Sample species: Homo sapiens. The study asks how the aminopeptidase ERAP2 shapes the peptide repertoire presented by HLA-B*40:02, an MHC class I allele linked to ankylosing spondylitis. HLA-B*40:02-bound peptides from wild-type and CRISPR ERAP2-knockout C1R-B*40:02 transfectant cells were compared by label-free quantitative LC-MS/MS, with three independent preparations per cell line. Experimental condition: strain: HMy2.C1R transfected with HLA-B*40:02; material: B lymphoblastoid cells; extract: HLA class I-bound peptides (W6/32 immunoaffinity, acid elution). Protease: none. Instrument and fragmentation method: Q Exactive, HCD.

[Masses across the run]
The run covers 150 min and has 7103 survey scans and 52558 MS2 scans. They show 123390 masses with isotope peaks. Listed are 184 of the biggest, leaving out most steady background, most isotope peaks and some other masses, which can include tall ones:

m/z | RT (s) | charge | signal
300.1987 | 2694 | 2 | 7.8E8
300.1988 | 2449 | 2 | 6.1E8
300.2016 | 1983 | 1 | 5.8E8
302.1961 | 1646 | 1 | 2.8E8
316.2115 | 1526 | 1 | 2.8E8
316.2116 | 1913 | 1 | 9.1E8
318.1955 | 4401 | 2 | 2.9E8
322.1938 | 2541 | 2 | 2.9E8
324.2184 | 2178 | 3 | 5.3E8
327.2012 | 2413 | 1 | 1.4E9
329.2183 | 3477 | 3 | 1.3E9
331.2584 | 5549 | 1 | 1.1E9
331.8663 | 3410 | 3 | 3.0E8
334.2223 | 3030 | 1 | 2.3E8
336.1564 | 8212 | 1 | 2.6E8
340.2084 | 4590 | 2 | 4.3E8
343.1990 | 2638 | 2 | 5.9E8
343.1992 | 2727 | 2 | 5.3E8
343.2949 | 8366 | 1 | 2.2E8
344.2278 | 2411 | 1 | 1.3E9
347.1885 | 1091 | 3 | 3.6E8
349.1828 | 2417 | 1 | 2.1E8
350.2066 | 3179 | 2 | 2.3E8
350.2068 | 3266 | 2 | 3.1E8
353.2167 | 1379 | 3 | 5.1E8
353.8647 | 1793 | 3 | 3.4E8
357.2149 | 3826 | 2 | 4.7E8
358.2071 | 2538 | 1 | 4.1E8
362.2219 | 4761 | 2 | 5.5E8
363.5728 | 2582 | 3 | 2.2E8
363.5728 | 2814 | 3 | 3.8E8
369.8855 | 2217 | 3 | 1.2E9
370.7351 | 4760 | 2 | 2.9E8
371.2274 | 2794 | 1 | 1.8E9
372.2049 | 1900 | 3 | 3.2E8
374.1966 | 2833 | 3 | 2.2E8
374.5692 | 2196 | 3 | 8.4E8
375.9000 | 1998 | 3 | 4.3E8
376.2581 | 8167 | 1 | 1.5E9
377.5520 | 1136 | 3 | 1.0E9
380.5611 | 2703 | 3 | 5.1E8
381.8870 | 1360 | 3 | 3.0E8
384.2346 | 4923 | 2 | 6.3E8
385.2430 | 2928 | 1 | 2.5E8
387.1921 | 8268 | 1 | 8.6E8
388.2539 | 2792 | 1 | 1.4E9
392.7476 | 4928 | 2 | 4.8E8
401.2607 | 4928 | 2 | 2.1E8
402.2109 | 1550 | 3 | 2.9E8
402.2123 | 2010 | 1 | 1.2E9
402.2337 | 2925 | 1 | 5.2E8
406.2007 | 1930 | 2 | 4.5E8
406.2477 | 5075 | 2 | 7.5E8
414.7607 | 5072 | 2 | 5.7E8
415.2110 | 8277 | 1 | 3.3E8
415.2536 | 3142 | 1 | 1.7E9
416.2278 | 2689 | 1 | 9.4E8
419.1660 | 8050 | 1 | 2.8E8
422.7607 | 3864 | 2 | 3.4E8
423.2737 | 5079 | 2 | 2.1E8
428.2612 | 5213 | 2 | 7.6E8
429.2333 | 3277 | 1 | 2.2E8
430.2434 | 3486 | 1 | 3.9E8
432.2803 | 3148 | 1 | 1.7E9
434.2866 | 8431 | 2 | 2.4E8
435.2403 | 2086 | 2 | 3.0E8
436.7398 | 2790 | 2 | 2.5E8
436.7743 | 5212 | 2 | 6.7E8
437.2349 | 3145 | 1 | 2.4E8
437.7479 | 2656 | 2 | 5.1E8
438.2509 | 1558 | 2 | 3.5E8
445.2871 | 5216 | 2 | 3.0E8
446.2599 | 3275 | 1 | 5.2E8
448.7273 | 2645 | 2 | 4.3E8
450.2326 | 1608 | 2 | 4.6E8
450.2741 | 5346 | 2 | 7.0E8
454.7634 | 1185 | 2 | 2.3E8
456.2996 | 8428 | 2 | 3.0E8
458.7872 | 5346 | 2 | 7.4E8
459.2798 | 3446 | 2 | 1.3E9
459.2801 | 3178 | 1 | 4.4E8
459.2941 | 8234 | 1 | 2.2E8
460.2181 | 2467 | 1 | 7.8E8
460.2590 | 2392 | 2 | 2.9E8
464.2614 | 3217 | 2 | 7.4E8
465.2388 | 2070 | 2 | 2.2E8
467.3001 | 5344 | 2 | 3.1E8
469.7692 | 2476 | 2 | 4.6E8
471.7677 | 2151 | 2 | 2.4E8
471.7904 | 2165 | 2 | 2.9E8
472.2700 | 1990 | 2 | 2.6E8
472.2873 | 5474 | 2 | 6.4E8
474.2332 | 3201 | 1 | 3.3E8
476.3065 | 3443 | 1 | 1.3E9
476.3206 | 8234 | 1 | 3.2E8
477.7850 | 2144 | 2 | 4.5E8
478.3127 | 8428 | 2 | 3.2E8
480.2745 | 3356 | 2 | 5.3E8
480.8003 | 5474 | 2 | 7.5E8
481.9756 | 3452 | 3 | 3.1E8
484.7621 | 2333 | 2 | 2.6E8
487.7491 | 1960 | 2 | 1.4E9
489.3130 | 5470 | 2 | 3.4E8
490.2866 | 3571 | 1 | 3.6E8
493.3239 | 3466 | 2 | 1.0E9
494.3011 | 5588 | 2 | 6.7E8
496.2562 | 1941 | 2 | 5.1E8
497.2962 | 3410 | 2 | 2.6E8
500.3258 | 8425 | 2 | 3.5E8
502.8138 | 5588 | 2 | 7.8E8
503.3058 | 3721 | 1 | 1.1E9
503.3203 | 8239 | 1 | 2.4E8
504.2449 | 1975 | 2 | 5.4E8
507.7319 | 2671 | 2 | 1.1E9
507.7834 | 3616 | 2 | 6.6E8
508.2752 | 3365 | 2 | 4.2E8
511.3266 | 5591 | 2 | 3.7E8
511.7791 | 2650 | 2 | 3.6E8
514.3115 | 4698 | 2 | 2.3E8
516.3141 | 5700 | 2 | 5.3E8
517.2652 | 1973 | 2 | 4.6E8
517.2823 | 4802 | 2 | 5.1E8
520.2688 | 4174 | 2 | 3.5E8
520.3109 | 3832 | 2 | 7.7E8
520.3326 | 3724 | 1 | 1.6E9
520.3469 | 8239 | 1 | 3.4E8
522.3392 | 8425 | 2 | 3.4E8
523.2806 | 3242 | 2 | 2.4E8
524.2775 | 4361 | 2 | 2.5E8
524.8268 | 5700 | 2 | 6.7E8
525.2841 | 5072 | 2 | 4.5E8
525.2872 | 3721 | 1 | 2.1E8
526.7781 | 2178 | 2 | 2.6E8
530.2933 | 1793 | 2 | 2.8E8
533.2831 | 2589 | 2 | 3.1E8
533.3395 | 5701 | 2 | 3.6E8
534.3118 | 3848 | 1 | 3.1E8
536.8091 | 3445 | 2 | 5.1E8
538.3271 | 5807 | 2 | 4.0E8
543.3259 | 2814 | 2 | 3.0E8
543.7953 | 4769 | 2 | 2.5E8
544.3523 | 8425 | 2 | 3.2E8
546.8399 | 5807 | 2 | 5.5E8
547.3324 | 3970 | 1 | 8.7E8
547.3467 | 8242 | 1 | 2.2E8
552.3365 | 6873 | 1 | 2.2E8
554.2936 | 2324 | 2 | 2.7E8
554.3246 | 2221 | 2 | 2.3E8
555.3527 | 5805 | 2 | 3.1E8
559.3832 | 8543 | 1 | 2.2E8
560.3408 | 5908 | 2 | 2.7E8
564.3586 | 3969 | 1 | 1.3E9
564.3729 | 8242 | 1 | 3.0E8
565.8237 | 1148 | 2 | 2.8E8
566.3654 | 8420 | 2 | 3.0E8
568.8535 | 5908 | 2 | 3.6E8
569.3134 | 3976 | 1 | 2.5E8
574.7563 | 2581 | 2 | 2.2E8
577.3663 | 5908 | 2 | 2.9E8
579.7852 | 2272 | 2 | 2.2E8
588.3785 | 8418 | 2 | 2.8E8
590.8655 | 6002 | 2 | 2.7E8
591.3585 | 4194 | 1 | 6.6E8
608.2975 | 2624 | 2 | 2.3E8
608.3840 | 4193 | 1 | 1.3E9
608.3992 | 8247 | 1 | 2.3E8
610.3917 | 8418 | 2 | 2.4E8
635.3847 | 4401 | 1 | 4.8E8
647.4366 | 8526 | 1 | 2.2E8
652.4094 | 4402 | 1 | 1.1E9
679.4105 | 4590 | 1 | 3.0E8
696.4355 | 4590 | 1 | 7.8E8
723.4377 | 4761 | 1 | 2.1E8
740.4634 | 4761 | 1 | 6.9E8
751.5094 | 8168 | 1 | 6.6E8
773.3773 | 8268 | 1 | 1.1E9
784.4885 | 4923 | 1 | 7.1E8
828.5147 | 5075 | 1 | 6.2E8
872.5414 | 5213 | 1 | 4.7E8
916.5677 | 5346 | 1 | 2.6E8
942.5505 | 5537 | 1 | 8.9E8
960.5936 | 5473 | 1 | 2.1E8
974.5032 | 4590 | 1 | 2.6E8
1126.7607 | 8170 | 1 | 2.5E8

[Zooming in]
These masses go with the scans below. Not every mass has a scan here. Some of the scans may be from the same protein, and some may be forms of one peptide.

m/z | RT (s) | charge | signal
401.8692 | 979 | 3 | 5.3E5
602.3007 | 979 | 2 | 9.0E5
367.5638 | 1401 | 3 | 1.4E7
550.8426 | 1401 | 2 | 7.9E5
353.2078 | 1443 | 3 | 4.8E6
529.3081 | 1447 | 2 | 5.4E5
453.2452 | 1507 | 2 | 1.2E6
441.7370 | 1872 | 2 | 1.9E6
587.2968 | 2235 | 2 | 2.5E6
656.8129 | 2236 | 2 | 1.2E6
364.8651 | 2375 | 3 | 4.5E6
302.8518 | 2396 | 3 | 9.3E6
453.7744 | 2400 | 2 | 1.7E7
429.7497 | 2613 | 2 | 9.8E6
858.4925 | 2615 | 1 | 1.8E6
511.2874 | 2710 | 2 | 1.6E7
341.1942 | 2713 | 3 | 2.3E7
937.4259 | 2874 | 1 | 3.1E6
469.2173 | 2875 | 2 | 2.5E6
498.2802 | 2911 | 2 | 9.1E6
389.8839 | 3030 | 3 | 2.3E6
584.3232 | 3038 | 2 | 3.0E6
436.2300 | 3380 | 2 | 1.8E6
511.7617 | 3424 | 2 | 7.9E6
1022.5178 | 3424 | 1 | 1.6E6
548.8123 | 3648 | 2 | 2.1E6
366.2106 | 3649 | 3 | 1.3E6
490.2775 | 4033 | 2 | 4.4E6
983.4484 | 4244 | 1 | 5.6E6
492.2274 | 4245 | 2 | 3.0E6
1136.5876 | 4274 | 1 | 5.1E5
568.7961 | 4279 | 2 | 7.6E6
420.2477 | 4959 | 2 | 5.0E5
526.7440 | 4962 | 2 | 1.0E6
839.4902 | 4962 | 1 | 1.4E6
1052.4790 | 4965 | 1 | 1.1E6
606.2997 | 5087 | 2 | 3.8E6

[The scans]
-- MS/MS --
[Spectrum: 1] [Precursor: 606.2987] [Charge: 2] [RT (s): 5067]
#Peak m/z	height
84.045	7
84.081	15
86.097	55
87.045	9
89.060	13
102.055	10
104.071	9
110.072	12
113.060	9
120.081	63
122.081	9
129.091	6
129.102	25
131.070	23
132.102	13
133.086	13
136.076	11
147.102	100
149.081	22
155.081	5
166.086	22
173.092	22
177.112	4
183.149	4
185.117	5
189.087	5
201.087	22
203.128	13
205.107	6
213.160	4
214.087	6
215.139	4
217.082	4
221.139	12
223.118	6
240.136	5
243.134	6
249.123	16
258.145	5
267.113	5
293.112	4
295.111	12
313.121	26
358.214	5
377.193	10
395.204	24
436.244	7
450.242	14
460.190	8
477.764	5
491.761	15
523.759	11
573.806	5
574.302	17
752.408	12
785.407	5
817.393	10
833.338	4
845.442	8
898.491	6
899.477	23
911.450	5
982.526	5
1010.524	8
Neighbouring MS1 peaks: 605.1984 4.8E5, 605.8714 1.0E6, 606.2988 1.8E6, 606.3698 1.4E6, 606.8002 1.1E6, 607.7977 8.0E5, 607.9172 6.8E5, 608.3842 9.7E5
Marked peaks: [(166.086, "y1"), (313.121, "y2"), (460.190, "y3"), (817.393, "y6"), (258.145, "b2"), (395.204, "b3"), (752.408, "b6"), (899.477, "b7"), (450.242, "b7^2"), (523.759, "b8^2"), (249.123, "y2-CH4SO"), (295.111, "y2-H2O"), (240.136, "b2-H2O"), (377.193, "b3-H2O"), (574.302, "parent-CH4SO^2"), (358.214, "int PIF"), (84.045, "immonium E-H2O"), (84.081, "immonium K-NH3"), (86.097, "immonium L/I"), (102.055, "immonium E"), (110.072, "immonium H"), (120.081, "immonium F")]
Proposed peptide: KEHPIFFM(ox)F (99%)
Protein: GPI-anchor transamidase component PIGU (PIGU, Q9H490)
Further peaks fit a co-eluting peptide: AEVDKLELM(ox)F (2+), giving b2 201.087, b7 785.407, b8 898.491, y7 911.450, y8 1010.524

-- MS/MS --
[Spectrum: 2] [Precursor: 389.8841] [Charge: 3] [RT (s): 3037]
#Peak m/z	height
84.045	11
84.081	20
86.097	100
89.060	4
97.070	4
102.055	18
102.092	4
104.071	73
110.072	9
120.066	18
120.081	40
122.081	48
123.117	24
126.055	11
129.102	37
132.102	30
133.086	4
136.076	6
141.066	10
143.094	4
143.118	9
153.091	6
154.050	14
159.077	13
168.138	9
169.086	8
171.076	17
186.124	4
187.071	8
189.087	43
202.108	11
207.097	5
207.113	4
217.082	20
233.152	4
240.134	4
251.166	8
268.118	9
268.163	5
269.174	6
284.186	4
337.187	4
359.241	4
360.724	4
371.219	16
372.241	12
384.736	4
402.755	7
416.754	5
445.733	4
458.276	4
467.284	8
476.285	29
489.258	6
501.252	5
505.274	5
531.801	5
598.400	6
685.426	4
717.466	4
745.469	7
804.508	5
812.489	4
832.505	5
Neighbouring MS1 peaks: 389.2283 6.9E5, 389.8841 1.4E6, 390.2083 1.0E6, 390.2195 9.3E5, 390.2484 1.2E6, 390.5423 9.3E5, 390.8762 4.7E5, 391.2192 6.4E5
Marked peaks: [(120.066, "y1"), (207.097, "y2"), (717.466, "y6"), (359.241, "y6^2"), (804.508, "y7"), (402.755, "y7^2"), (476.285, "y8^2"), (217.082, "b2"), (102.055, "y1-H2O"), (467.284, "y8-H2O^2"), (531.801, "y9-H2O^2"), (189.087, "a2"), (84.045, "immonium E-H2O"), (84.081, "immonium K-NH3"), (86.097, "immonium L/I"), (120.081, "immonium F")]
Proposed peptide: SEFSKRLLST (99%)
Protein: Exocyst complex component 7 (EXOC7, Q9UPT5)

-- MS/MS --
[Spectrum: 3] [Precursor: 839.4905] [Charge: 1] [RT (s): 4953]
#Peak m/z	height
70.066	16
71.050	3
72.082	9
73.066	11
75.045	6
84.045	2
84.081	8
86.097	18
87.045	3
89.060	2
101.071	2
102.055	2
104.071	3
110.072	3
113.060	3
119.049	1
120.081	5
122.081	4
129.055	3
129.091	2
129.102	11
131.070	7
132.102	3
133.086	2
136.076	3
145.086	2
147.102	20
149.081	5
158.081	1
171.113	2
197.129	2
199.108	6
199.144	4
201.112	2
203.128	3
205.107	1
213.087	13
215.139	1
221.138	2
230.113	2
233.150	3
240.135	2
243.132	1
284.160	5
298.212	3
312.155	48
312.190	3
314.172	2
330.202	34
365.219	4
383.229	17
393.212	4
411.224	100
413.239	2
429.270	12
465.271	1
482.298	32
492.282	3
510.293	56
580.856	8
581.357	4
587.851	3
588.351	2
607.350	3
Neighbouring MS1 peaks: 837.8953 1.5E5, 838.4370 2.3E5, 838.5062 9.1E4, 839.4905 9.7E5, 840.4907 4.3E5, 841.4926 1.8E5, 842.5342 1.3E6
Marked peaks: [(132.102, "y1"), (233.150, "y2"), (330.202, "y3"), (429.270, "y4"), (213.087, "b2"), (312.155, "b3"), (411.224, "b4"), (510.293, "b5"), (607.350, "b6"), (215.139, "y2-H2O"), (312.190, "y3-H2O"), (393.212, "b4-H2O"), (492.282, "b5-H2O"), (284.160, "a3"), (383.229, "a4"), (482.298, "a5"), (171.113, "int PT-CO"), (197.129, "int VP"), (199.108, "int PT"), (199.144, "int VV"), (298.212, "int VVV"), (314.172, "int DVV"), (413.239, "int DVVV"), (70.066, "immonium P"), (72.082, "immonium V"), (86.097, "immonium L/I")]
Proposed peptide: PDVVVPTL (95%)
Protein: Cytoplasmic dynein 1 heavy chain 1 (DYNC1H1, Q14204)

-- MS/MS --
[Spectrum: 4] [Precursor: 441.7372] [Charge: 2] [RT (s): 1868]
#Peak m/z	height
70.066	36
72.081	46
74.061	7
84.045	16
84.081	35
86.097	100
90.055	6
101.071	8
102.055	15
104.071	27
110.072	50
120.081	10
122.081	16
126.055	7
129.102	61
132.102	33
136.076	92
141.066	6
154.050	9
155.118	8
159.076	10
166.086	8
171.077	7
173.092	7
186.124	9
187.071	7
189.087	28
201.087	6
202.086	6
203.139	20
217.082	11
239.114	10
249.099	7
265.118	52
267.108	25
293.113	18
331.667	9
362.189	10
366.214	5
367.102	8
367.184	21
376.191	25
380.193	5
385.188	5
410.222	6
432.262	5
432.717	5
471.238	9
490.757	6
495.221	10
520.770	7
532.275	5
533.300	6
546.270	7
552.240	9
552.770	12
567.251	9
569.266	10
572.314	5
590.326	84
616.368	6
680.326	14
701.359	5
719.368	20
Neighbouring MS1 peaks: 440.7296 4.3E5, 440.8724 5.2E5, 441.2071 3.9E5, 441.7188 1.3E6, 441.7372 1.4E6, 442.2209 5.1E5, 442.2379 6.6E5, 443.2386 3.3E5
Marked peaks: [(132.102, "y1"), (203.139, "y2"), (616.368, "y6"), (267.108, "b2"), (380.193, "b3"), (495.221, "b4"), (552.240, "b5"), (376.191, "b7^2"), (249.099, "b2-H2O"), (331.667, "b6-H2O^2"), (367.184, "b7-H2O^2"), (239.114, "a2"), (84.045, "immonium E-H2O"), (84.081, "immonium K-NH3"), (86.097, "immonium L/I"), (102.055, "immonium E"), (110.072, "immonium H")]
Proposed peptide: HEIDGKAL (99%)
Protein: Polycomb protein SCMH1 (SCMH1, Q96GD3) (or a close relative)

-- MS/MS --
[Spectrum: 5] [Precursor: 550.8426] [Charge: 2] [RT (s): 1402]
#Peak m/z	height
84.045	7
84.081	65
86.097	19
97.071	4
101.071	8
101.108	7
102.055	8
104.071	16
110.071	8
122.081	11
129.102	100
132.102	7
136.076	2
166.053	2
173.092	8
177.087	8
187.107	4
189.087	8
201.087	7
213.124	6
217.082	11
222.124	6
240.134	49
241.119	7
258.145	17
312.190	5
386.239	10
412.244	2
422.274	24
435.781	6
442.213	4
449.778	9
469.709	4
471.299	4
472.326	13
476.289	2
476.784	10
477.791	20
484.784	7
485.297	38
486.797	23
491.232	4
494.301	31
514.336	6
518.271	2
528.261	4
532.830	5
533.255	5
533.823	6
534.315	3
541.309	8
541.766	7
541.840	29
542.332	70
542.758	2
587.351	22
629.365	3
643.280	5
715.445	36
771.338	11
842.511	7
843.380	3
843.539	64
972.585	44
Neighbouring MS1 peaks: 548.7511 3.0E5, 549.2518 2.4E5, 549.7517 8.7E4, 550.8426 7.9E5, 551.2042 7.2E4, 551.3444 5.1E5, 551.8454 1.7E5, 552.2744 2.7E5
Marked peaks: [(132.102, "y1"), (472.326, "y4"), (587.351, "y5"), (715.445, "y6"), (843.539, "y7"), (422.274, "y7^2"), (972.585, "y8"), (486.797, "y8^2"), (258.145, "b2"), (386.239, "b3"), (514.336, "b4"), (629.365, "b5"), (449.778, "b7^2"), (485.297, "b8^2"), (477.791, "y8-H2O^2"), (240.134, "b2-H2O"), (241.119, "b2-NH3"), (476.289, "b8-H2O^2"), (476.784, "b8-NH3^2"), (101.108, "a1"), (541.840, "parent-H2O^2"), (542.332, "parent-NH3^2"), (84.045, "immonium E-H2O"), (84.081, "immonium K-NH3"), (86.097, "immonium L/I"), (102.055, "immonium E")]
Proposed peptide: KEKKDRLAL (99%)
Protein: Mitochondrial import inner membrane translocase subunit Tim29 (TIMM29, Q9BSF4)

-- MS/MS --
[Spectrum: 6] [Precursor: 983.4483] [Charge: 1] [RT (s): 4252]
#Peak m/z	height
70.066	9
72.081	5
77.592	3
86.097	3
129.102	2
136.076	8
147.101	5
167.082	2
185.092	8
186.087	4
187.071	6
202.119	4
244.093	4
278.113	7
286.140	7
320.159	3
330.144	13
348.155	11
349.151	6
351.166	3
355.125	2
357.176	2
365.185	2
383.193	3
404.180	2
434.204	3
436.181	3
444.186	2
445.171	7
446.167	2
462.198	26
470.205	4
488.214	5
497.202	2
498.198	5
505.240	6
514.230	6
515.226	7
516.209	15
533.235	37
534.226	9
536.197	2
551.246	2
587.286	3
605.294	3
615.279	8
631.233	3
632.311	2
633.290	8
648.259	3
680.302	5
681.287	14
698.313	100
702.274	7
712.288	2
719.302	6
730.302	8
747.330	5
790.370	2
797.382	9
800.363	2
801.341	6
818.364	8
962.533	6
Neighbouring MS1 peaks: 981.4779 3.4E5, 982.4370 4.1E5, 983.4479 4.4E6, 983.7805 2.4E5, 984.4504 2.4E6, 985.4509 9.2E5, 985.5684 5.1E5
Marked peaks: [(351.166, "y3"), (514.230, "y4"), (698.313, "y6"), (797.382, "y7"), (187.071, "b2"), (286.140, "b3"), (383.193, "b4"), (633.290, "b6"), (747.330, "b7"), (818.364, "b8"), (497.202, "y4-NH3"), (680.302, "y6-H2O"), (681.287, "y6-NH3"), (365.185, "b4-H2O"), (615.279, "b6-H2O"), (730.302, "b7-NH3"), (800.363, "b8-H2O"), (801.341, "b8-NH3"), (605.294, "a6"), (790.370, "a8"), (167.082, "int PS-H2O"), (185.092, "int PS"), (186.087, "int NA"), (278.113, "int YN"), (330.144, "int PSY-H2O"), (348.155, "int PSY"), (349.151, "int YNA"), (436.181, "int SYNA"), (462.198, "int PSYN"), (533.235, "int PSYNA"), (70.066, "immonium P"), (72.081, "immonium V"), (136.076, "immonium Y")]
Proposed peptide: GEVPSYNAF (99%)
Protein: DnaJ homolog subfamily C member 9 (DNAJC9, Q8WXX5)

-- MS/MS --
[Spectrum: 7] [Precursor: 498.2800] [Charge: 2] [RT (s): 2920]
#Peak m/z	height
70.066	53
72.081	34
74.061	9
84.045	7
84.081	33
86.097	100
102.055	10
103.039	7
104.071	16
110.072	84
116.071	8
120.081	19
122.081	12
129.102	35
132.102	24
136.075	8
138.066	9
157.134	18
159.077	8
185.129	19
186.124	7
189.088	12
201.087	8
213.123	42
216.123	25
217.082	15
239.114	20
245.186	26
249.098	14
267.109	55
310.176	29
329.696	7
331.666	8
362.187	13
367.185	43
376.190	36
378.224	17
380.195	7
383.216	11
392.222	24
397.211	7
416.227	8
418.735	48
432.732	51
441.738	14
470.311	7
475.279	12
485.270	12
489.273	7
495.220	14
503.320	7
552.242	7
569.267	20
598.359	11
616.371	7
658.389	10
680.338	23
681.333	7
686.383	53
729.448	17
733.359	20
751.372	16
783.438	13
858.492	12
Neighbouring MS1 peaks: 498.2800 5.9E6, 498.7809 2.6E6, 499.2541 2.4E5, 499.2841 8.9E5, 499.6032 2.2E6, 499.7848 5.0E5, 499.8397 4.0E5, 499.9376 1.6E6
Against scan 4, this peptide measures about 113.09 Da heavier. The peaks in common include that scan's b2, b3, b4, b5, b7^2 and y1. Shifted by that mass: that scan's y6 to 729.448 (y7 here).
Marked peaks: [(132.102, "y1"), (245.186, "y2"), (616.371, "y6"), (729.448, "y7"), (858.492, "y8"), (267.109, "b2"), (380.195, "b3"), (495.220, "b4"), (552.242, "b5"), (680.338, "b6"), (751.372, "b7"), (376.190, "b7^2"), (432.732, "b8^2"), (598.359, "y6-H2O"), (249.098, "b2-H2O"), (331.666, "b6-H2O^2"), (733.359, "b7-H2O"), (367.185, "b7-H2O^2"), (239.114, "a2"), (489.273, "parent-H2O^2"), (157.134, "int AL-CO"), (185.129, "int AL"), (186.124, "int GK"), (84.045, "immonium E-H2O"), (84.081, "immonium K-NH3"), (86.097, "immonium L/I"), (102.055, "immonium E"), (110.072, "immonium H")]
Proposed peptide: HEIDGKALL (99%)
Protein: Polycomb protein SCMH1 (SCMH1, Q96GD3) (or a close relative)

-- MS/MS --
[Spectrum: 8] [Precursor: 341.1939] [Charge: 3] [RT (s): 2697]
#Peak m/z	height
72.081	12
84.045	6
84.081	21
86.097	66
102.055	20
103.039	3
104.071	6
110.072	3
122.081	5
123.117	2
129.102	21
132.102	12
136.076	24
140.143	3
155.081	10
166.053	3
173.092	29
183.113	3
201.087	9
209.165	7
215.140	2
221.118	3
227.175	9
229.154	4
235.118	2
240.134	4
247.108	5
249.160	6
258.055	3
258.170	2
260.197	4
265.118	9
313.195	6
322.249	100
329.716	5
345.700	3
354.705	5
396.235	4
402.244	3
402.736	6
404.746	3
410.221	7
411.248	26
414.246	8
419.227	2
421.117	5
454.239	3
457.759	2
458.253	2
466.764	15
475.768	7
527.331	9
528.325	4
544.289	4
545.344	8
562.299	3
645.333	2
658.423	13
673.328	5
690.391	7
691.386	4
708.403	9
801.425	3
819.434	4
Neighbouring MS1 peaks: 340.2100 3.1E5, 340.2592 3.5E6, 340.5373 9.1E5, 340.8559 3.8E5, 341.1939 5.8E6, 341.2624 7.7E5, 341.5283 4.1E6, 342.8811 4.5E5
Marked peaks: [(132.102, "y1"), (260.197, "y2"), (545.344, "y4"), (658.423, "y5"), (329.716, "y5^2"), (411.248, "y6^2"), (475.768, "y7^2"), (201.087, "b2"), (527.331, "y4-H2O"), (402.244, "y6-H2O^2"), (402.736, "y6-NH3^2"), (466.764, "y7-H2O^2"), (173.092, "a2"), (396.235, "int REK-H2O"), (414.246, "int REK"), (562.299, "int EYLR"), (84.045, "immonium E-H2O"), (84.081, "immonium K-NH3"), (86.097, "immonium L/I"), (102.055, "immonium E"), (136.076, "immonium Y")]
Proposed peptide: AEYLREKL (99%)
Protein: BolA-like protein 2 (BOLA2, Q9H3K6)

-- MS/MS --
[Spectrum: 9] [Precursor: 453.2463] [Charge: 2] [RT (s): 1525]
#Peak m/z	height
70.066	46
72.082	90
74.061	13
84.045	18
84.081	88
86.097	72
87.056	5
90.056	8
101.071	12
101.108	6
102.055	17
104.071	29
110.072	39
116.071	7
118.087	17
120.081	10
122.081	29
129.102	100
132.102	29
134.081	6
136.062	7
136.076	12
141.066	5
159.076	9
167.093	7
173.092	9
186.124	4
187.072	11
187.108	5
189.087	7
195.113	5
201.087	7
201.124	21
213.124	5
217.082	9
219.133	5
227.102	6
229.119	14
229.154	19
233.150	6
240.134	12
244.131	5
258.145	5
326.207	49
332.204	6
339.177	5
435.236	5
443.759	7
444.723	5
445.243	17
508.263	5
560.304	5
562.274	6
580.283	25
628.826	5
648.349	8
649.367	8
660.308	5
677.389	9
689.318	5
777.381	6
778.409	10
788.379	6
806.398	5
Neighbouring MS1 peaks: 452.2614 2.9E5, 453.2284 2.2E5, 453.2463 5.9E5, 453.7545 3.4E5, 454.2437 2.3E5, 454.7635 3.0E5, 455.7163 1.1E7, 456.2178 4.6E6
Marked peaks: [(132.102, "y1"), (229.154, "y2"), (326.207, "y3"), (648.349, "y7"), (777.381, "y8"), (258.145, "b2"), (580.283, "b6"), (240.134, "b2-H2O"), (562.274, "b6-H2O"), (660.308, "b7-NH3"), (101.108, "a1"), (70.066, "immonium P"), (84.045, "immonium E-H2O"), (84.081, "immonium K-NH3"), (86.097, "immonium L/I"), (102.055, "immonium E"), (110.072, "immonium H")]
Proposed peptide: KEGAGHPPL (99%)
Protein: Leukocyte immunoglobulin-like receptor subfamily A member 2 (LILRA2, Q8N149)

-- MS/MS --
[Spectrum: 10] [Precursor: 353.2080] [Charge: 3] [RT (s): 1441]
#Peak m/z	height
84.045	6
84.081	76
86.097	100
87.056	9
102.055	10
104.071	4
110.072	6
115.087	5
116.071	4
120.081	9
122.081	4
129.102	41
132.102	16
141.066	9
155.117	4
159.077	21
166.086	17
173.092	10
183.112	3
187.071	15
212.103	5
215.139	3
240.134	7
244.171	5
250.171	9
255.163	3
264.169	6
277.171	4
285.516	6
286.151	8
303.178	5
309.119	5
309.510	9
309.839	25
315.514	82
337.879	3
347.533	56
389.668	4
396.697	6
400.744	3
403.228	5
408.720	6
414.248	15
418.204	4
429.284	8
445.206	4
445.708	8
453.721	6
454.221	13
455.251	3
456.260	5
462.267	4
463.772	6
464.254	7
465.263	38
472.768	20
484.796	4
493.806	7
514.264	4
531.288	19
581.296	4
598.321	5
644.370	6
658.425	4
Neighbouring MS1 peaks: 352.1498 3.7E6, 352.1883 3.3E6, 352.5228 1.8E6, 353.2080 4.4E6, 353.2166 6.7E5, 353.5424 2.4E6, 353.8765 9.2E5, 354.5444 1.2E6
Marked peaks: [(132.102, "y1"), (403.228, "y3"), (531.288, "y4"), (644.370, "y5"), (286.151, "b2"), (414.248, "b3"), (264.169, "b4^2"), (514.264, "y4-NH3"), (255.163, "b4-H2O^2"), (455.251, "b7-NH3^2"), (347.533, "parent-NH3^3"), (84.045, "immonium E-H2O"), (84.081, "immonium K-NH3"), (86.097, "immonium L/I"), (102.055, "immonium E")]
Proposed peptide: REKLQRDL (90%); else KERLQQQK (10%)

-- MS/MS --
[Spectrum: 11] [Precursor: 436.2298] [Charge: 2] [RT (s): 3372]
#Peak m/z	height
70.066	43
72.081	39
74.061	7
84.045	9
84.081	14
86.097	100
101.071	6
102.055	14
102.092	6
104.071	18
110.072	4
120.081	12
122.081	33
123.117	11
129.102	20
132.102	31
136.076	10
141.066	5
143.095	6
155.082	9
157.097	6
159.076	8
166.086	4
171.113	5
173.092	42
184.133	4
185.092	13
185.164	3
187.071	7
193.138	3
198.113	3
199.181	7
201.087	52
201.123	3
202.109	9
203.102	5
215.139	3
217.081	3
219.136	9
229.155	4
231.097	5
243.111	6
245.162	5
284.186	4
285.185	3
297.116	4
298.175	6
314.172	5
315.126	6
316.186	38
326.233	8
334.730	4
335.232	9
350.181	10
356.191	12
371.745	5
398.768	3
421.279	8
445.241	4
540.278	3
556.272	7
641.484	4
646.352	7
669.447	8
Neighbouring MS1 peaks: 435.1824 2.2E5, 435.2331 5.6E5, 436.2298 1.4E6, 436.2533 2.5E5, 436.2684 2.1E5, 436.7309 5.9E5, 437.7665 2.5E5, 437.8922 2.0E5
Marked peaks: [(132.102, "y1"), (219.136, "y2"), (316.186, "y3"), (201.087, "b2"), (314.172, "b3"), (556.272, "b6"), (201.123, "y2-H2O"), (298.175, "y3-H2O"), (540.278, "y6-H2O"), (173.092, "a2"), (157.097, "int PS-CO"), (171.113, "int LG"), (185.092, "int PS"), (243.111, "int GGQ"), (356.191, "int LGGQ"), (70.066, "immonium P"), (84.045, "immonium E-H2O"), (86.097, "immonium L/I"), (101.071, "immonium Q"), (102.055, "immonium E")]
Proposed peptide: AELGGQPSL (95%)
Protein: Puratrophin-1 (PLEKHG4, Q58EX7)

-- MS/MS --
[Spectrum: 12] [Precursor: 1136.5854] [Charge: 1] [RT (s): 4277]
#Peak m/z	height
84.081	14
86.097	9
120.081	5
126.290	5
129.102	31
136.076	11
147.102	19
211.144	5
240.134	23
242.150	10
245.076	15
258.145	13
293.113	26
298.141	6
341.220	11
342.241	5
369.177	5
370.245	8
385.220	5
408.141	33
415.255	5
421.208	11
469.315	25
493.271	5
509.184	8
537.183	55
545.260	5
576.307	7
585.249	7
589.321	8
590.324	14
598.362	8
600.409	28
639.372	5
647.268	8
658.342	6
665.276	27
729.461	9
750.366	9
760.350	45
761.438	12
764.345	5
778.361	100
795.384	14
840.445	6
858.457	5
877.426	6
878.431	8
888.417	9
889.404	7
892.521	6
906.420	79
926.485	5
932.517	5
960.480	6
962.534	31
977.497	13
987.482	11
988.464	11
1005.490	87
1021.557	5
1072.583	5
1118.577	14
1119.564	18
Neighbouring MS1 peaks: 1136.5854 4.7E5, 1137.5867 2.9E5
Marked peaks: [(600.409, "y5"), (892.521, "y7"), (1021.557, "y8"), (245.076, "b2"), (408.141, "b3"), (537.183, "b4"), (665.276, "b5"), (778.361, "b6"), (906.420, "b7"), (1005.490, "b8"), (341.220, "y3-H2O"), (647.268, "b5-H2O"), (760.350, "b6-H2O"), (888.417, "b7-H2O"), (987.482, "b8-H2O"), (988.464, "b8-NH3"), (750.366, "a6"), (878.431, "a7"), (977.497, "a8"), (1118.577, "parent-H2O"), (1119.564, "parent-NH3"), (240.134, "int EK-H2O"), (242.150, "int LQ"), (258.145, "int EK"), (293.113, "int EY"), (370.245, "int KLQ"), (421.208, "int YEK"), (469.315, "int KLQV"), (84.081, "immonium K-NH3"), (86.097, "immonium L/I"), (136.076, "immonium Y")]
Proposed peptide: DEYEKLQVL (99%)
Protein: Cytoplasmic dynein 1 heavy chain 1 (DYNC1H1, Q14204)

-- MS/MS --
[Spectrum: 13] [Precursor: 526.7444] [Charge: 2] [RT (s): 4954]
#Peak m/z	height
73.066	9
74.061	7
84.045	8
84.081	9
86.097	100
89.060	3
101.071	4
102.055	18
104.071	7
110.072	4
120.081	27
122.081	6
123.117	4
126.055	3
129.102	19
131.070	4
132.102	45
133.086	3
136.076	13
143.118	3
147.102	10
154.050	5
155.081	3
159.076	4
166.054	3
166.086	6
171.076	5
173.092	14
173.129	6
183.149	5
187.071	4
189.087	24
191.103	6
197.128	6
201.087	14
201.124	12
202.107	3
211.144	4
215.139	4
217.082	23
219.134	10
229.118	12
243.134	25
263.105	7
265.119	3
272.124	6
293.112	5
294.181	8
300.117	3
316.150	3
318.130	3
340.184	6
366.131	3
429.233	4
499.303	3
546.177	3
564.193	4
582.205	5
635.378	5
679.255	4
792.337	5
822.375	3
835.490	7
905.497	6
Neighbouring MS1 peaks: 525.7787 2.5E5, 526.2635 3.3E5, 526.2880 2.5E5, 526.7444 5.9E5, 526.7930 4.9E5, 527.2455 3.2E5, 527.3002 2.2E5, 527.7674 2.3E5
Marked peaks: [(132.102, "y1"), (217.082, "b2"), (582.205, "b5"), (679.255, "b6"), (792.337, "b7"), (243.134, "y2-H2O"), (564.193, "b5-H2O"), (189.087, "a2"), (183.149, "int PL-CO"), (211.144, "int PL"), (265.119, "int EY-CO"), (293.112, "int EY"), (300.117, "int SDP"), (340.184, "int PLE"), (366.131, "int YSD"), (84.045, "immonium E-H2O"), (86.097, "immonium L/I"), (102.055, "immonium E"), (136.076, "immonium Y")]
Proposed peptide: SEYSDPLEL (99%)
Protein: Leukocyte immunoglobulin-like receptor subfamily A member 2 (LILRA2, Q8N149)

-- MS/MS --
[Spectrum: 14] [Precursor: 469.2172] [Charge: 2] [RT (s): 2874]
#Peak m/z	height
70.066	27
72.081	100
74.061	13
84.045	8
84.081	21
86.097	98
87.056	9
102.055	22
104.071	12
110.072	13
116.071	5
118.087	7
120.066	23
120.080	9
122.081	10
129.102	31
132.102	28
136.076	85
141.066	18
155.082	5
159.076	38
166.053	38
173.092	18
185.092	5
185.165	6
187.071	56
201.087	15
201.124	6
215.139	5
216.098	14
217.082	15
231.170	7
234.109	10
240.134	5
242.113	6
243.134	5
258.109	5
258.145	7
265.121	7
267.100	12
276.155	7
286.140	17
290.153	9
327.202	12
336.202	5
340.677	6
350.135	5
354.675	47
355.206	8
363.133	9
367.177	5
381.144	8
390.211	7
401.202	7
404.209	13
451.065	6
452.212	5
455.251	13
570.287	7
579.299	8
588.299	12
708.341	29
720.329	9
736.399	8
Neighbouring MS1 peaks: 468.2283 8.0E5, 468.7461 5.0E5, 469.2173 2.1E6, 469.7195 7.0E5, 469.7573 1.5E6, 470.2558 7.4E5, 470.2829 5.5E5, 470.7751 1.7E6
Marked peaks: [(120.066, "y1"), (234.109, "y2"), (588.299, "y6"), (187.071, "b2"), (350.135, "b3"), (102.055, "y1-H2O"), (216.098, "y2-H2O"), (217.082, "y2-NH3"), (570.287, "y6-H2O"), (159.076, "a2"), (240.134, "int SGI-H2O"), (242.113, "int PSG"), (258.145, "int SGI"), (70.066, "immonium P"), (74.061, "immonium T"), (84.045, "immonium E-H2O"), (86.097, "immonium L/I"), (87.056, "immonium N"), (136.076, "immonium Y")]
Proposed peptide: GEYPSGINT (98%)
Protein: CCR4-NOT transcription complex subunit 8 (CNOT8, Q9UFF9)

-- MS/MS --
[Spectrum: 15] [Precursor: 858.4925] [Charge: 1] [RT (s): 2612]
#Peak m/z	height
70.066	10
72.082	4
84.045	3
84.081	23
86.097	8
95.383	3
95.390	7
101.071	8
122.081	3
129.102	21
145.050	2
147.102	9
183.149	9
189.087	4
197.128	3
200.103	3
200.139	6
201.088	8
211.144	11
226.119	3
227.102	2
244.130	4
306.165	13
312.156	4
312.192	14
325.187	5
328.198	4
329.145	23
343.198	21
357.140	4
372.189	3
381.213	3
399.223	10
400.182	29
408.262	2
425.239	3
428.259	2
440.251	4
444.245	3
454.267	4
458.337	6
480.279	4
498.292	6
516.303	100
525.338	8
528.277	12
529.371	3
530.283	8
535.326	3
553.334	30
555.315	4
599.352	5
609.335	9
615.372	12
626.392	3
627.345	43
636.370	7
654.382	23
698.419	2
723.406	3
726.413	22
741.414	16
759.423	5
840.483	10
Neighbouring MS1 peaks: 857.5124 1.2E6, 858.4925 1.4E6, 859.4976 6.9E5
Marked peaks: [(306.165, "y3"), (516.303, "y5"), (615.372, "y6"), (244.130, "b2"), (343.198, "b3"), (440.251, "b4"), (553.334, "b5"), (654.382, "b6"), (741.414, "b7"), (498.292, "y5-H2O"), (535.326, "b5-H2O"), (636.370, "b6-H2O"), (723.406, "b7-H2O"), (525.338, "a5"), (626.392, "a6"), (840.483, "parent-H2O"), (183.149, "int PI-CO"), (189.087, "int TS"), (197.128, "int VP"), (211.144, "int PI"), (312.156, "int DVP"), (312.192, "int PIT"), (399.223, "int PITS"), (425.239, "int DVPI"), (70.066, "immonium P"), (72.082, "immonium V"), (84.081, "immonium K-NH3"), (86.097, "immonium L/I")]
Proposed peptide: KDVPITSV (99%)
Protein: Transmembrane protein 131 (TMEM131, Q92545)
Further peaks fit a co-eluting peptide: AEQAKVVL (1+), giving b2 201.088, b3 329.145, b4 400.182, y4 458.337, b5 528.277, y5 529.371, b6 627.345, b7 726.413

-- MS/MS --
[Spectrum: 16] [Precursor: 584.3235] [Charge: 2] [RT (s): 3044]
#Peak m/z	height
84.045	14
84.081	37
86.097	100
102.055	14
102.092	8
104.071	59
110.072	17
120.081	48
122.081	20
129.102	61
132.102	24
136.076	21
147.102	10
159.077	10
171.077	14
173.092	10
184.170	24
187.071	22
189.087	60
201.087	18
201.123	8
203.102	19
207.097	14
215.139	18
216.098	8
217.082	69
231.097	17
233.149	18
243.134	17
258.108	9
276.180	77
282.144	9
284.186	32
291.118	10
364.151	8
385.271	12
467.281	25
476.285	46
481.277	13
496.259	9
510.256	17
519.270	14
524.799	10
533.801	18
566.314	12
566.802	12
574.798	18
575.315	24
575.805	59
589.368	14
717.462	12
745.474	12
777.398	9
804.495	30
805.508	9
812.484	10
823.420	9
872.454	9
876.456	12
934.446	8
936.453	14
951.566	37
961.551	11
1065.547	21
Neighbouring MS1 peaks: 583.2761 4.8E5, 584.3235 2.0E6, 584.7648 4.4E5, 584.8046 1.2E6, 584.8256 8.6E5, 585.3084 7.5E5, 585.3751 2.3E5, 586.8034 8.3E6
The same neutral mass as scan 2, at another charge and at about the same time. Shared peaks include scan 2's b2, y2, y6, y7 and y8^2.
Marked peaks: [(207.097, "y2"), (589.368, "y5"), (717.462, "y6"), (804.495, "y7"), (951.566, "y8"), (476.285, "y8^2"), (217.082, "b2"), (364.151, "b3"), (961.551, "b8"), (481.277, "b8^2"), (102.055, "y1-H2O"), (467.281, "y8-H2O^2"), (189.087, "a2"), (575.315, "parent-H2O^2"), (575.805, "parent-NH3^2"), (201.123, "int LS"), (84.045, "immonium E-H2O"), (84.081, "immonium K-NH3"), (86.097, "immonium L/I"), (120.081, "immonium F")]
Proposed peptide: SEFSKRLLST (99%)
Protein: Exocyst complex component 7 (EXOC7, Q9UPT5)

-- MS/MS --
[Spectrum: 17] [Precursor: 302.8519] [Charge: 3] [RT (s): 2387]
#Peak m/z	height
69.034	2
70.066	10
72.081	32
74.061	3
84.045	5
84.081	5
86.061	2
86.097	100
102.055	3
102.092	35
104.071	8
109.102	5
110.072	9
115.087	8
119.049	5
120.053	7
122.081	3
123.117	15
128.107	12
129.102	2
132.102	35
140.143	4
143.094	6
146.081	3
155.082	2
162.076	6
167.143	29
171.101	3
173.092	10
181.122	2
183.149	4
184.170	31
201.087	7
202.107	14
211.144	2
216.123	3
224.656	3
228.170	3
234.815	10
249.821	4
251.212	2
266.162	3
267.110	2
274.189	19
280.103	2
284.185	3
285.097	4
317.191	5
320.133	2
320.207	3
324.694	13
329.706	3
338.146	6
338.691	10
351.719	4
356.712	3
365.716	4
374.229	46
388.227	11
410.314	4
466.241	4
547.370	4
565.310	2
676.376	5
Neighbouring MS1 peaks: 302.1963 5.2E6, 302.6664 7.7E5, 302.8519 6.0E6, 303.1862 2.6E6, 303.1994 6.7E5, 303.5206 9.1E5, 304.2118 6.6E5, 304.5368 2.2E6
Marked peaks: [(132.102, "y1"), (201.087, "b2"), (338.146, "b3"), (466.241, "b4"), (676.376, "b6"), (338.691, "b6^2"), (388.227, "b7^2"), (320.133, "b3-H2O"), (173.092, "a2"), (70.066, "immonium P"), (72.081, "immonium V"), (84.045, "immonium E-H2O"), (84.081, "immonium K-NH3"), (86.097, "immonium L/I"), (102.055, "immonium E"), (110.072, "immonium H")]
Proposed peptide: AEHKPLVL (95%)
Protein: Cytoplasmic dynein 1 heavy chain 1 (DYNC1H1, Q14204)

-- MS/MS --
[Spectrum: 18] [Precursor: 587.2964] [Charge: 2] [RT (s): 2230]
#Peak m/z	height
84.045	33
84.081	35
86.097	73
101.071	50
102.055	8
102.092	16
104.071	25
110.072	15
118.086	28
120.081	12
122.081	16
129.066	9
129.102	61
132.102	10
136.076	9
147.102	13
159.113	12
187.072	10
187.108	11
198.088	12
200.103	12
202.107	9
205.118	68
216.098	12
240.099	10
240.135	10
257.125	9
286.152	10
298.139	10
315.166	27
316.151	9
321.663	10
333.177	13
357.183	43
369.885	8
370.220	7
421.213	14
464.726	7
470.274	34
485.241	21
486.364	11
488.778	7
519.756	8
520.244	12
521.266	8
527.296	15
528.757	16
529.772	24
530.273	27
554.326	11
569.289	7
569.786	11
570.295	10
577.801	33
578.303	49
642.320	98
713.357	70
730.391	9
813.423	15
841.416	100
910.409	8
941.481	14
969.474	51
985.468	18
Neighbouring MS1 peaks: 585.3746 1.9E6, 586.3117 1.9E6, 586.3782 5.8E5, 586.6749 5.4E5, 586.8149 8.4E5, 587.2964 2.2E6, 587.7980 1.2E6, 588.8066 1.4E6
Marked peaks: [(118.086, "y1"), (205.118, "y2"), (333.177, "y3"), (286.152, "b2"), (470.274, "b4"), (527.296, "b5"), (642.320, "b6"), (321.663, "b6^2"), (713.357, "b7"), (841.416, "b8"), (421.213, "b8^2"), (969.474, "b9"), (485.241, "b9^2"), (528.757, "b10^2"), (187.108, "y2-H2O"), (315.166, "y3-H2O"), (316.151, "y3-NH3"), (519.756, "b10-H2O^2"), (520.244, "b10-NH3^2"), (813.423, "a8"), (941.481, "a9"), (187.072, "int DA"), (198.088, "int QS-H2O"), (200.103, "int AQ"), (216.098, "int QS"), (257.125, "int QQ"), (84.045, "immonium E-H2O"), (86.097, "immonium L/I"), (101.071, "immonium Q"), (102.055, "immonium E")]
Proposed peptide: REALGDAQQSV (99%)
Protein: DnaJ homolog subfamily C member 7 (DNAJC7, Q99615)

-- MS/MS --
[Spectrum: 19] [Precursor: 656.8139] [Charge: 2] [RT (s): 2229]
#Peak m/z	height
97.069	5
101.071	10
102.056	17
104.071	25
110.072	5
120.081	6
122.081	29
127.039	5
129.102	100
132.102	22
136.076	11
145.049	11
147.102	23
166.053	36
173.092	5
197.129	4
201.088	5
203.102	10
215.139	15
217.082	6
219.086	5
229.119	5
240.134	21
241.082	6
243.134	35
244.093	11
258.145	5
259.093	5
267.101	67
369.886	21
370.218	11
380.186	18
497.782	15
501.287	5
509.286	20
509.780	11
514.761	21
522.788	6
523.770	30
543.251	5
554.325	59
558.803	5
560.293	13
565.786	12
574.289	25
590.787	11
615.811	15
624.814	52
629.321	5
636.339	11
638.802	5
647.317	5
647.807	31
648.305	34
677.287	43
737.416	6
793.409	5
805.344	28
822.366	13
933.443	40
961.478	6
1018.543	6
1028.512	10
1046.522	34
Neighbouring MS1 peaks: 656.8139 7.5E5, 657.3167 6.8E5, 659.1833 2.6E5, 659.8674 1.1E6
Marked peaks: [(166.053, "y1"), (267.101, "y2"), (380.186, "y3"), (636.339, "y5"), (677.287, "b5"), (805.344, "b6"), (933.443, "b7"), (1046.522, "b8"), (523.770, "b8^2"), (574.289, "b9^2"), (203.102, "y2-CH4SO"), (1028.512, "b8-H2O"), (514.761, "b8-H2O^2"), (565.786, "b9-NH3^2"), (624.814, "parent-CH4SO^2"), (647.807, "parent-H2O^2"), (648.305, "parent-NH3^2"), (101.071, "immonium Q"), (102.056, "immonium E"), (120.081, "immonium F")]
Proposed peptide: REFEDQKLTM(ox) (99%)
Protein: tRNA N(3)-cytidine methyltransferase METTL6 (METTL6, Q8TCB7)

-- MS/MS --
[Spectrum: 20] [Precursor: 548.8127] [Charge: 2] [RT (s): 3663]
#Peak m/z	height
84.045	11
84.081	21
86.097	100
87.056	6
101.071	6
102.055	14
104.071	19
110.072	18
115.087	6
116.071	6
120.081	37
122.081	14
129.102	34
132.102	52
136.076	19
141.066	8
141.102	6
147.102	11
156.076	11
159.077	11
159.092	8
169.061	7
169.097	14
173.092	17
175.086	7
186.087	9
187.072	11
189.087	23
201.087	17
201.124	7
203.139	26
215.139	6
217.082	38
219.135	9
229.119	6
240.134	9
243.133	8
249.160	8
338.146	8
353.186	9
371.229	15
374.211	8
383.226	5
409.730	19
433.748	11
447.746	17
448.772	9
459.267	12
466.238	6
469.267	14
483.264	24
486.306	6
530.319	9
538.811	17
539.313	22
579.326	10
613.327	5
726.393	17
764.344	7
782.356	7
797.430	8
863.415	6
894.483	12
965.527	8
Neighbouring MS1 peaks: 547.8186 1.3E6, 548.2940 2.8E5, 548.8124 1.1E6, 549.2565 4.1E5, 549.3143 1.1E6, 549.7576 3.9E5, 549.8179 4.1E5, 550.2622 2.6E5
Marked peaks: [(132.102, "y1"), (203.139, "y2"), (371.229, "y4"), (448.772, "y8^2"), (201.087, "b2"), (338.146, "b3"), (466.238, "b4"), (579.326, "b5"), (726.393, "b6"), (894.483, "b8"), (447.746, "b8^2"), (965.527, "b9"), (483.264, "b9^2"), (173.092, "a2"), (141.102, "int PA-CO"), (169.097, "int PA"), (240.134, "int PAA"), (486.306, "int KIFP"), (84.045, "immonium E-H2O"), (84.081, "immonium K-NH3"), (86.097, "immonium L/I"), (102.055, "immonium E"), (110.072, "immonium H"), (120.081, "immonium F")]
Proposed peptide: AEHKIFPAAL (99%)
Protein: Trifunctional purine biosynthetic protein adenosine-3 (GART, P22102)

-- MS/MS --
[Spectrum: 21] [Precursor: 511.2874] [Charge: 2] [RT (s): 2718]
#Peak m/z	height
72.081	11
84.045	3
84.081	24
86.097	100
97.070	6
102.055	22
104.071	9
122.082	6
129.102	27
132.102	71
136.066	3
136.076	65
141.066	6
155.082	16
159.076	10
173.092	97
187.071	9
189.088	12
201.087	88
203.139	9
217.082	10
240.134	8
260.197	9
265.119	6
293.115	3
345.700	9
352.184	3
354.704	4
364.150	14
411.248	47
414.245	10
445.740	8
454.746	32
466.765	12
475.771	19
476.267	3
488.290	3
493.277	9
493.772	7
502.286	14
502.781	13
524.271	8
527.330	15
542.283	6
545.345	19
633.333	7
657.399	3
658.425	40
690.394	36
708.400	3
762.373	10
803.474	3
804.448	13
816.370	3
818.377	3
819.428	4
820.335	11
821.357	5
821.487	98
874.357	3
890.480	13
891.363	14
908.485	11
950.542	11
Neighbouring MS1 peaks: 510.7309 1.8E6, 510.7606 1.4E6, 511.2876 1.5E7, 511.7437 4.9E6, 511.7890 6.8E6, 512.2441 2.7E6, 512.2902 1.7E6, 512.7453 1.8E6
Same neutral mass as scan 8, in a different charge state and at about the same time. Shared peaks include that scan's b2, y1, y2, y4, y5, y6^2 and y7^2.
Marked peaks: [(132.102, "y1"), (260.197, "y2"), (545.345, "y4"), (658.425, "y5"), (821.487, "y6"), (411.248, "y6^2"), (475.771, "y7^2"), (201.087, "b2"), (364.150, "b3"), (633.333, "b5"), (762.373, "b6"), (890.480, "b7"), (445.740, "b7^2"), (527.330, "y4-H2O"), (803.474, "y6-H2O"), (466.765, "y7-H2O^2"), (173.092, "a2"), (502.286, "parent-H2O^2"), (265.119, "int EY-CO"), (293.115, "int EY"), (414.245, "int REK"), (84.045, "immonium E-H2O"), (84.081, "immonium K-NH3"), (86.097, "immonium L/I"), (102.055, "immonium E"), (136.076, "immonium Y")]
Proposed peptide: AEYLREKL (99%)
Protein: BolA-like protein 2 (BOLA2, Q9H3K6)

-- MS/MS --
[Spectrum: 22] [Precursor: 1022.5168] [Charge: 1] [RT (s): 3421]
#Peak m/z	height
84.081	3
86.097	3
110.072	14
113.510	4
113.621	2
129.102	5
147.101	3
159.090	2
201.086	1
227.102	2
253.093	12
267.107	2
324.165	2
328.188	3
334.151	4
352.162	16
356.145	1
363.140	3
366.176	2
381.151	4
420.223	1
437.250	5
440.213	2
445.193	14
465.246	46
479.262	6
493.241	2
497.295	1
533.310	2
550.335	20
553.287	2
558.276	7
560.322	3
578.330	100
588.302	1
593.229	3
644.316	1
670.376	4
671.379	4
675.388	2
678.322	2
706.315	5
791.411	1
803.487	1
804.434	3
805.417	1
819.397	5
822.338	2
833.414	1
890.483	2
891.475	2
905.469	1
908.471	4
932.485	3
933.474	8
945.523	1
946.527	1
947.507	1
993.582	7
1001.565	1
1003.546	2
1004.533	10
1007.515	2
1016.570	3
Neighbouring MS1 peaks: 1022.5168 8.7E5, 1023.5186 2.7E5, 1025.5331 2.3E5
Marked peaks: [(445.193, "y4"), (558.276, "y5"), (253.093, "b2"), (352.162, "b3"), (465.246, "b4"), (578.330, "b5"), (675.388, "b6"), (933.474, "b8"), (201.086, "y2-H2O"), (560.322, "b5-H2O"), (324.165, "a3"), (437.250, "a4"), (550.335, "a5"), (905.469, "a8"), (227.102, "int PE"), (328.188, "int DVL"), (356.145, "int PEE"), (86.097, "immonium L/I"), (110.072, "immonium H")]
Proposed peptide: HDVLLPEEA (99%)
Protein: Transmembrane protein 131 (TMEM131, Q92545)

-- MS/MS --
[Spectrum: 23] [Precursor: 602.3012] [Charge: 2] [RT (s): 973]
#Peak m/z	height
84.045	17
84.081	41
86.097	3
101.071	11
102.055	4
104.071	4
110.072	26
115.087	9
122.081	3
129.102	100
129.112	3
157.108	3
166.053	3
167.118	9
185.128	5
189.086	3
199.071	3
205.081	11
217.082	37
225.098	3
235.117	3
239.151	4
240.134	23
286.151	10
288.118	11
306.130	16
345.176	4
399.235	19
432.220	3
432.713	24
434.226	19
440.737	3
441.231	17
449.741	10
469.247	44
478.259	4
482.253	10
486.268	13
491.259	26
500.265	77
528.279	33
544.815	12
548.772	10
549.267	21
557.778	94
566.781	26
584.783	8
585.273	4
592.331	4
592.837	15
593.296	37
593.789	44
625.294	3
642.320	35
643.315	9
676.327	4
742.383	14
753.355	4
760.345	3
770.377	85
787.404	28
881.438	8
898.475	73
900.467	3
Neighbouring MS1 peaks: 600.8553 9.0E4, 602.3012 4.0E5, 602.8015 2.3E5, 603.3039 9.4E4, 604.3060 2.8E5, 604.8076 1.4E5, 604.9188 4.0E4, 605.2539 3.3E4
Marked peaks: [(205.081, "y2"), (306.130, "y3"), (434.226, "y4"), (676.327, "y6"), (286.151, "b2"), (399.235, "b3"), (528.279, "b4"), (642.320, "b5"), (770.377, "b6"), (898.475, "b7"), (449.741, "b7^2"), (500.265, "b8^2"), (557.778, "b9^2"), (288.118, "y3-H2O"), (625.294, "b5-NH3"), (753.355, "b6-NH3"), (440.737, "b7-H2O^2"), (441.231, "b7-NH3^2"), (491.259, "b8-H2O^2"), (548.772, "b9-H2O^2"), (549.267, "b9-NH3^2"), (129.112, "a1"), (742.383, "a6"), (593.296, "parent-H2O^2"), (593.789, "parent-NH3^2"), (189.086, "int TD-CO"), (199.071, "int TD-H2O"), (217.082, "int TD"), (345.176, "int KTD"), (84.045, "immonium E-H2O"), (84.081, "immonium K-NH3"), (86.097, "immonium L/I"), (101.071, "immonium Q"), (102.055, "immonium E")]
Proposed peptide: REIENQKTDA (99%)
Protein: Peptidyl-prolyl cis-trans isomerase G (PPIG, Q13427)

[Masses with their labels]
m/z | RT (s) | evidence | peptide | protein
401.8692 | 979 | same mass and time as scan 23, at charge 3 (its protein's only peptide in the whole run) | REIENQKTDA | PPIG (rests on one peptide)
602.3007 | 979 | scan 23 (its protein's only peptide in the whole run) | REIENQKTDA | PPIG (rests on one peptide)
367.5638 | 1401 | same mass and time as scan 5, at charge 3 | KEKKDRLAL | TIMM29
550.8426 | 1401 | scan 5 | KEKKDRLAL | TIMM29
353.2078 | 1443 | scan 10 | REKLQRDL | -
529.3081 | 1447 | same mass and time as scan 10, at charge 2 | REKLQRDL | -
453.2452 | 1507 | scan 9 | KEGAGHPPL | LILRA2
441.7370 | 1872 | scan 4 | HEIDGKAL | SCMH1 (or a close relative)
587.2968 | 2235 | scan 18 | REALGDAQQSV | DNAJC7
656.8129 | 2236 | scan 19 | REFEDQKLTM(ox) | METTL6
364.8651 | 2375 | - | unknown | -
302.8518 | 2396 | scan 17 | AEHKPLVL | DYNC1H1
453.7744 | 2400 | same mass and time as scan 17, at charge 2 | AEHKPLVL | DYNC1H1
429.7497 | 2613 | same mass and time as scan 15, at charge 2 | KDVPITSV | TMEM131
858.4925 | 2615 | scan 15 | KDVPITSV | TMEM131
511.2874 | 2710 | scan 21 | AEYLREKL | BOLA2
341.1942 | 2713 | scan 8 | AEYLREKL | BOLA2
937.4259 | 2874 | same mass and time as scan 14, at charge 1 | GEYPSGINT | CNOT8
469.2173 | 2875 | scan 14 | GEYPSGINT | CNOT8
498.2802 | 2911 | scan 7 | HEIDGKALL | SCMH1 (or a close relative)
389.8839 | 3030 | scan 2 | SEFSKRLLST | EXOC7
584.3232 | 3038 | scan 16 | SEFSKRLLST | EXOC7
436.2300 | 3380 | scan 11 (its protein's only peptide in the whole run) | AELGGQPSL | PLEKHG4 (rests on one peptide)
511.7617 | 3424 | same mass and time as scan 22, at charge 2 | HDVLLPEEA | TMEM131
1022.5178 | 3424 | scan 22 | HDVLLPEEA | TMEM131
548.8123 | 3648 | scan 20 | AEHKIFPAAL | GART
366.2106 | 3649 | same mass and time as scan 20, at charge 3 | AEHKIFPAAL | GART
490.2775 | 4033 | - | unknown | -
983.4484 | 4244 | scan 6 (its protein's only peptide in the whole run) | GEVPSYNAF | DNAJC9 (rests on one peptide)
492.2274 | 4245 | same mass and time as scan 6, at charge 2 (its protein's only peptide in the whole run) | GEVPSYNAF | DNAJC9 (rests on one peptide)
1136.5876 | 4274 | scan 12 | DEYEKLQVL | DYNC1H1
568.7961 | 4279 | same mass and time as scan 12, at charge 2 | DEYEKLQVL | DYNC1H1
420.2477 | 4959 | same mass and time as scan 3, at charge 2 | PDVVVPTL | DYNC1H1
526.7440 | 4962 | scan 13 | SEYSDPLEL | LILRA2
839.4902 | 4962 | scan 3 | PDVVVPTL | DYNC1H1
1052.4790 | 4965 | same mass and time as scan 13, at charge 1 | SEYSDPLEL | LILRA2
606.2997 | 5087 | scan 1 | KEHPIFFM(ox)F | PIGU

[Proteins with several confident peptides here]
- Scans 3, 12 and 17: 3 peptides of Cytoplasmic dynein 1 heavy chain 1 (DYNC1H1, Q14204). These scans cover residues 425-433, 2565-2572 and 2586-2593 of its 4646 residues.
- Scans 4 and 7: 2 peptides of Polycomb protein SCMH1 (SCMH1, Q96GD3). These scans cover residues 619-627 of its 660 residues. Each could also come from a close relative.
- Scans 9 and 13: 2 peptides of Leukocyte immunoglobulin-like receptor subfamily A member 2 (LILRA2, Q8N149). These scans cover residues 106-114 and 357-365 of its 483 residues.
- Scans 15 and 22: 2 peptides of Transmembrane protein 131 (TMEM131, Q92545). These scans cover residues 353-360 and 469-477 of its 1883 residues.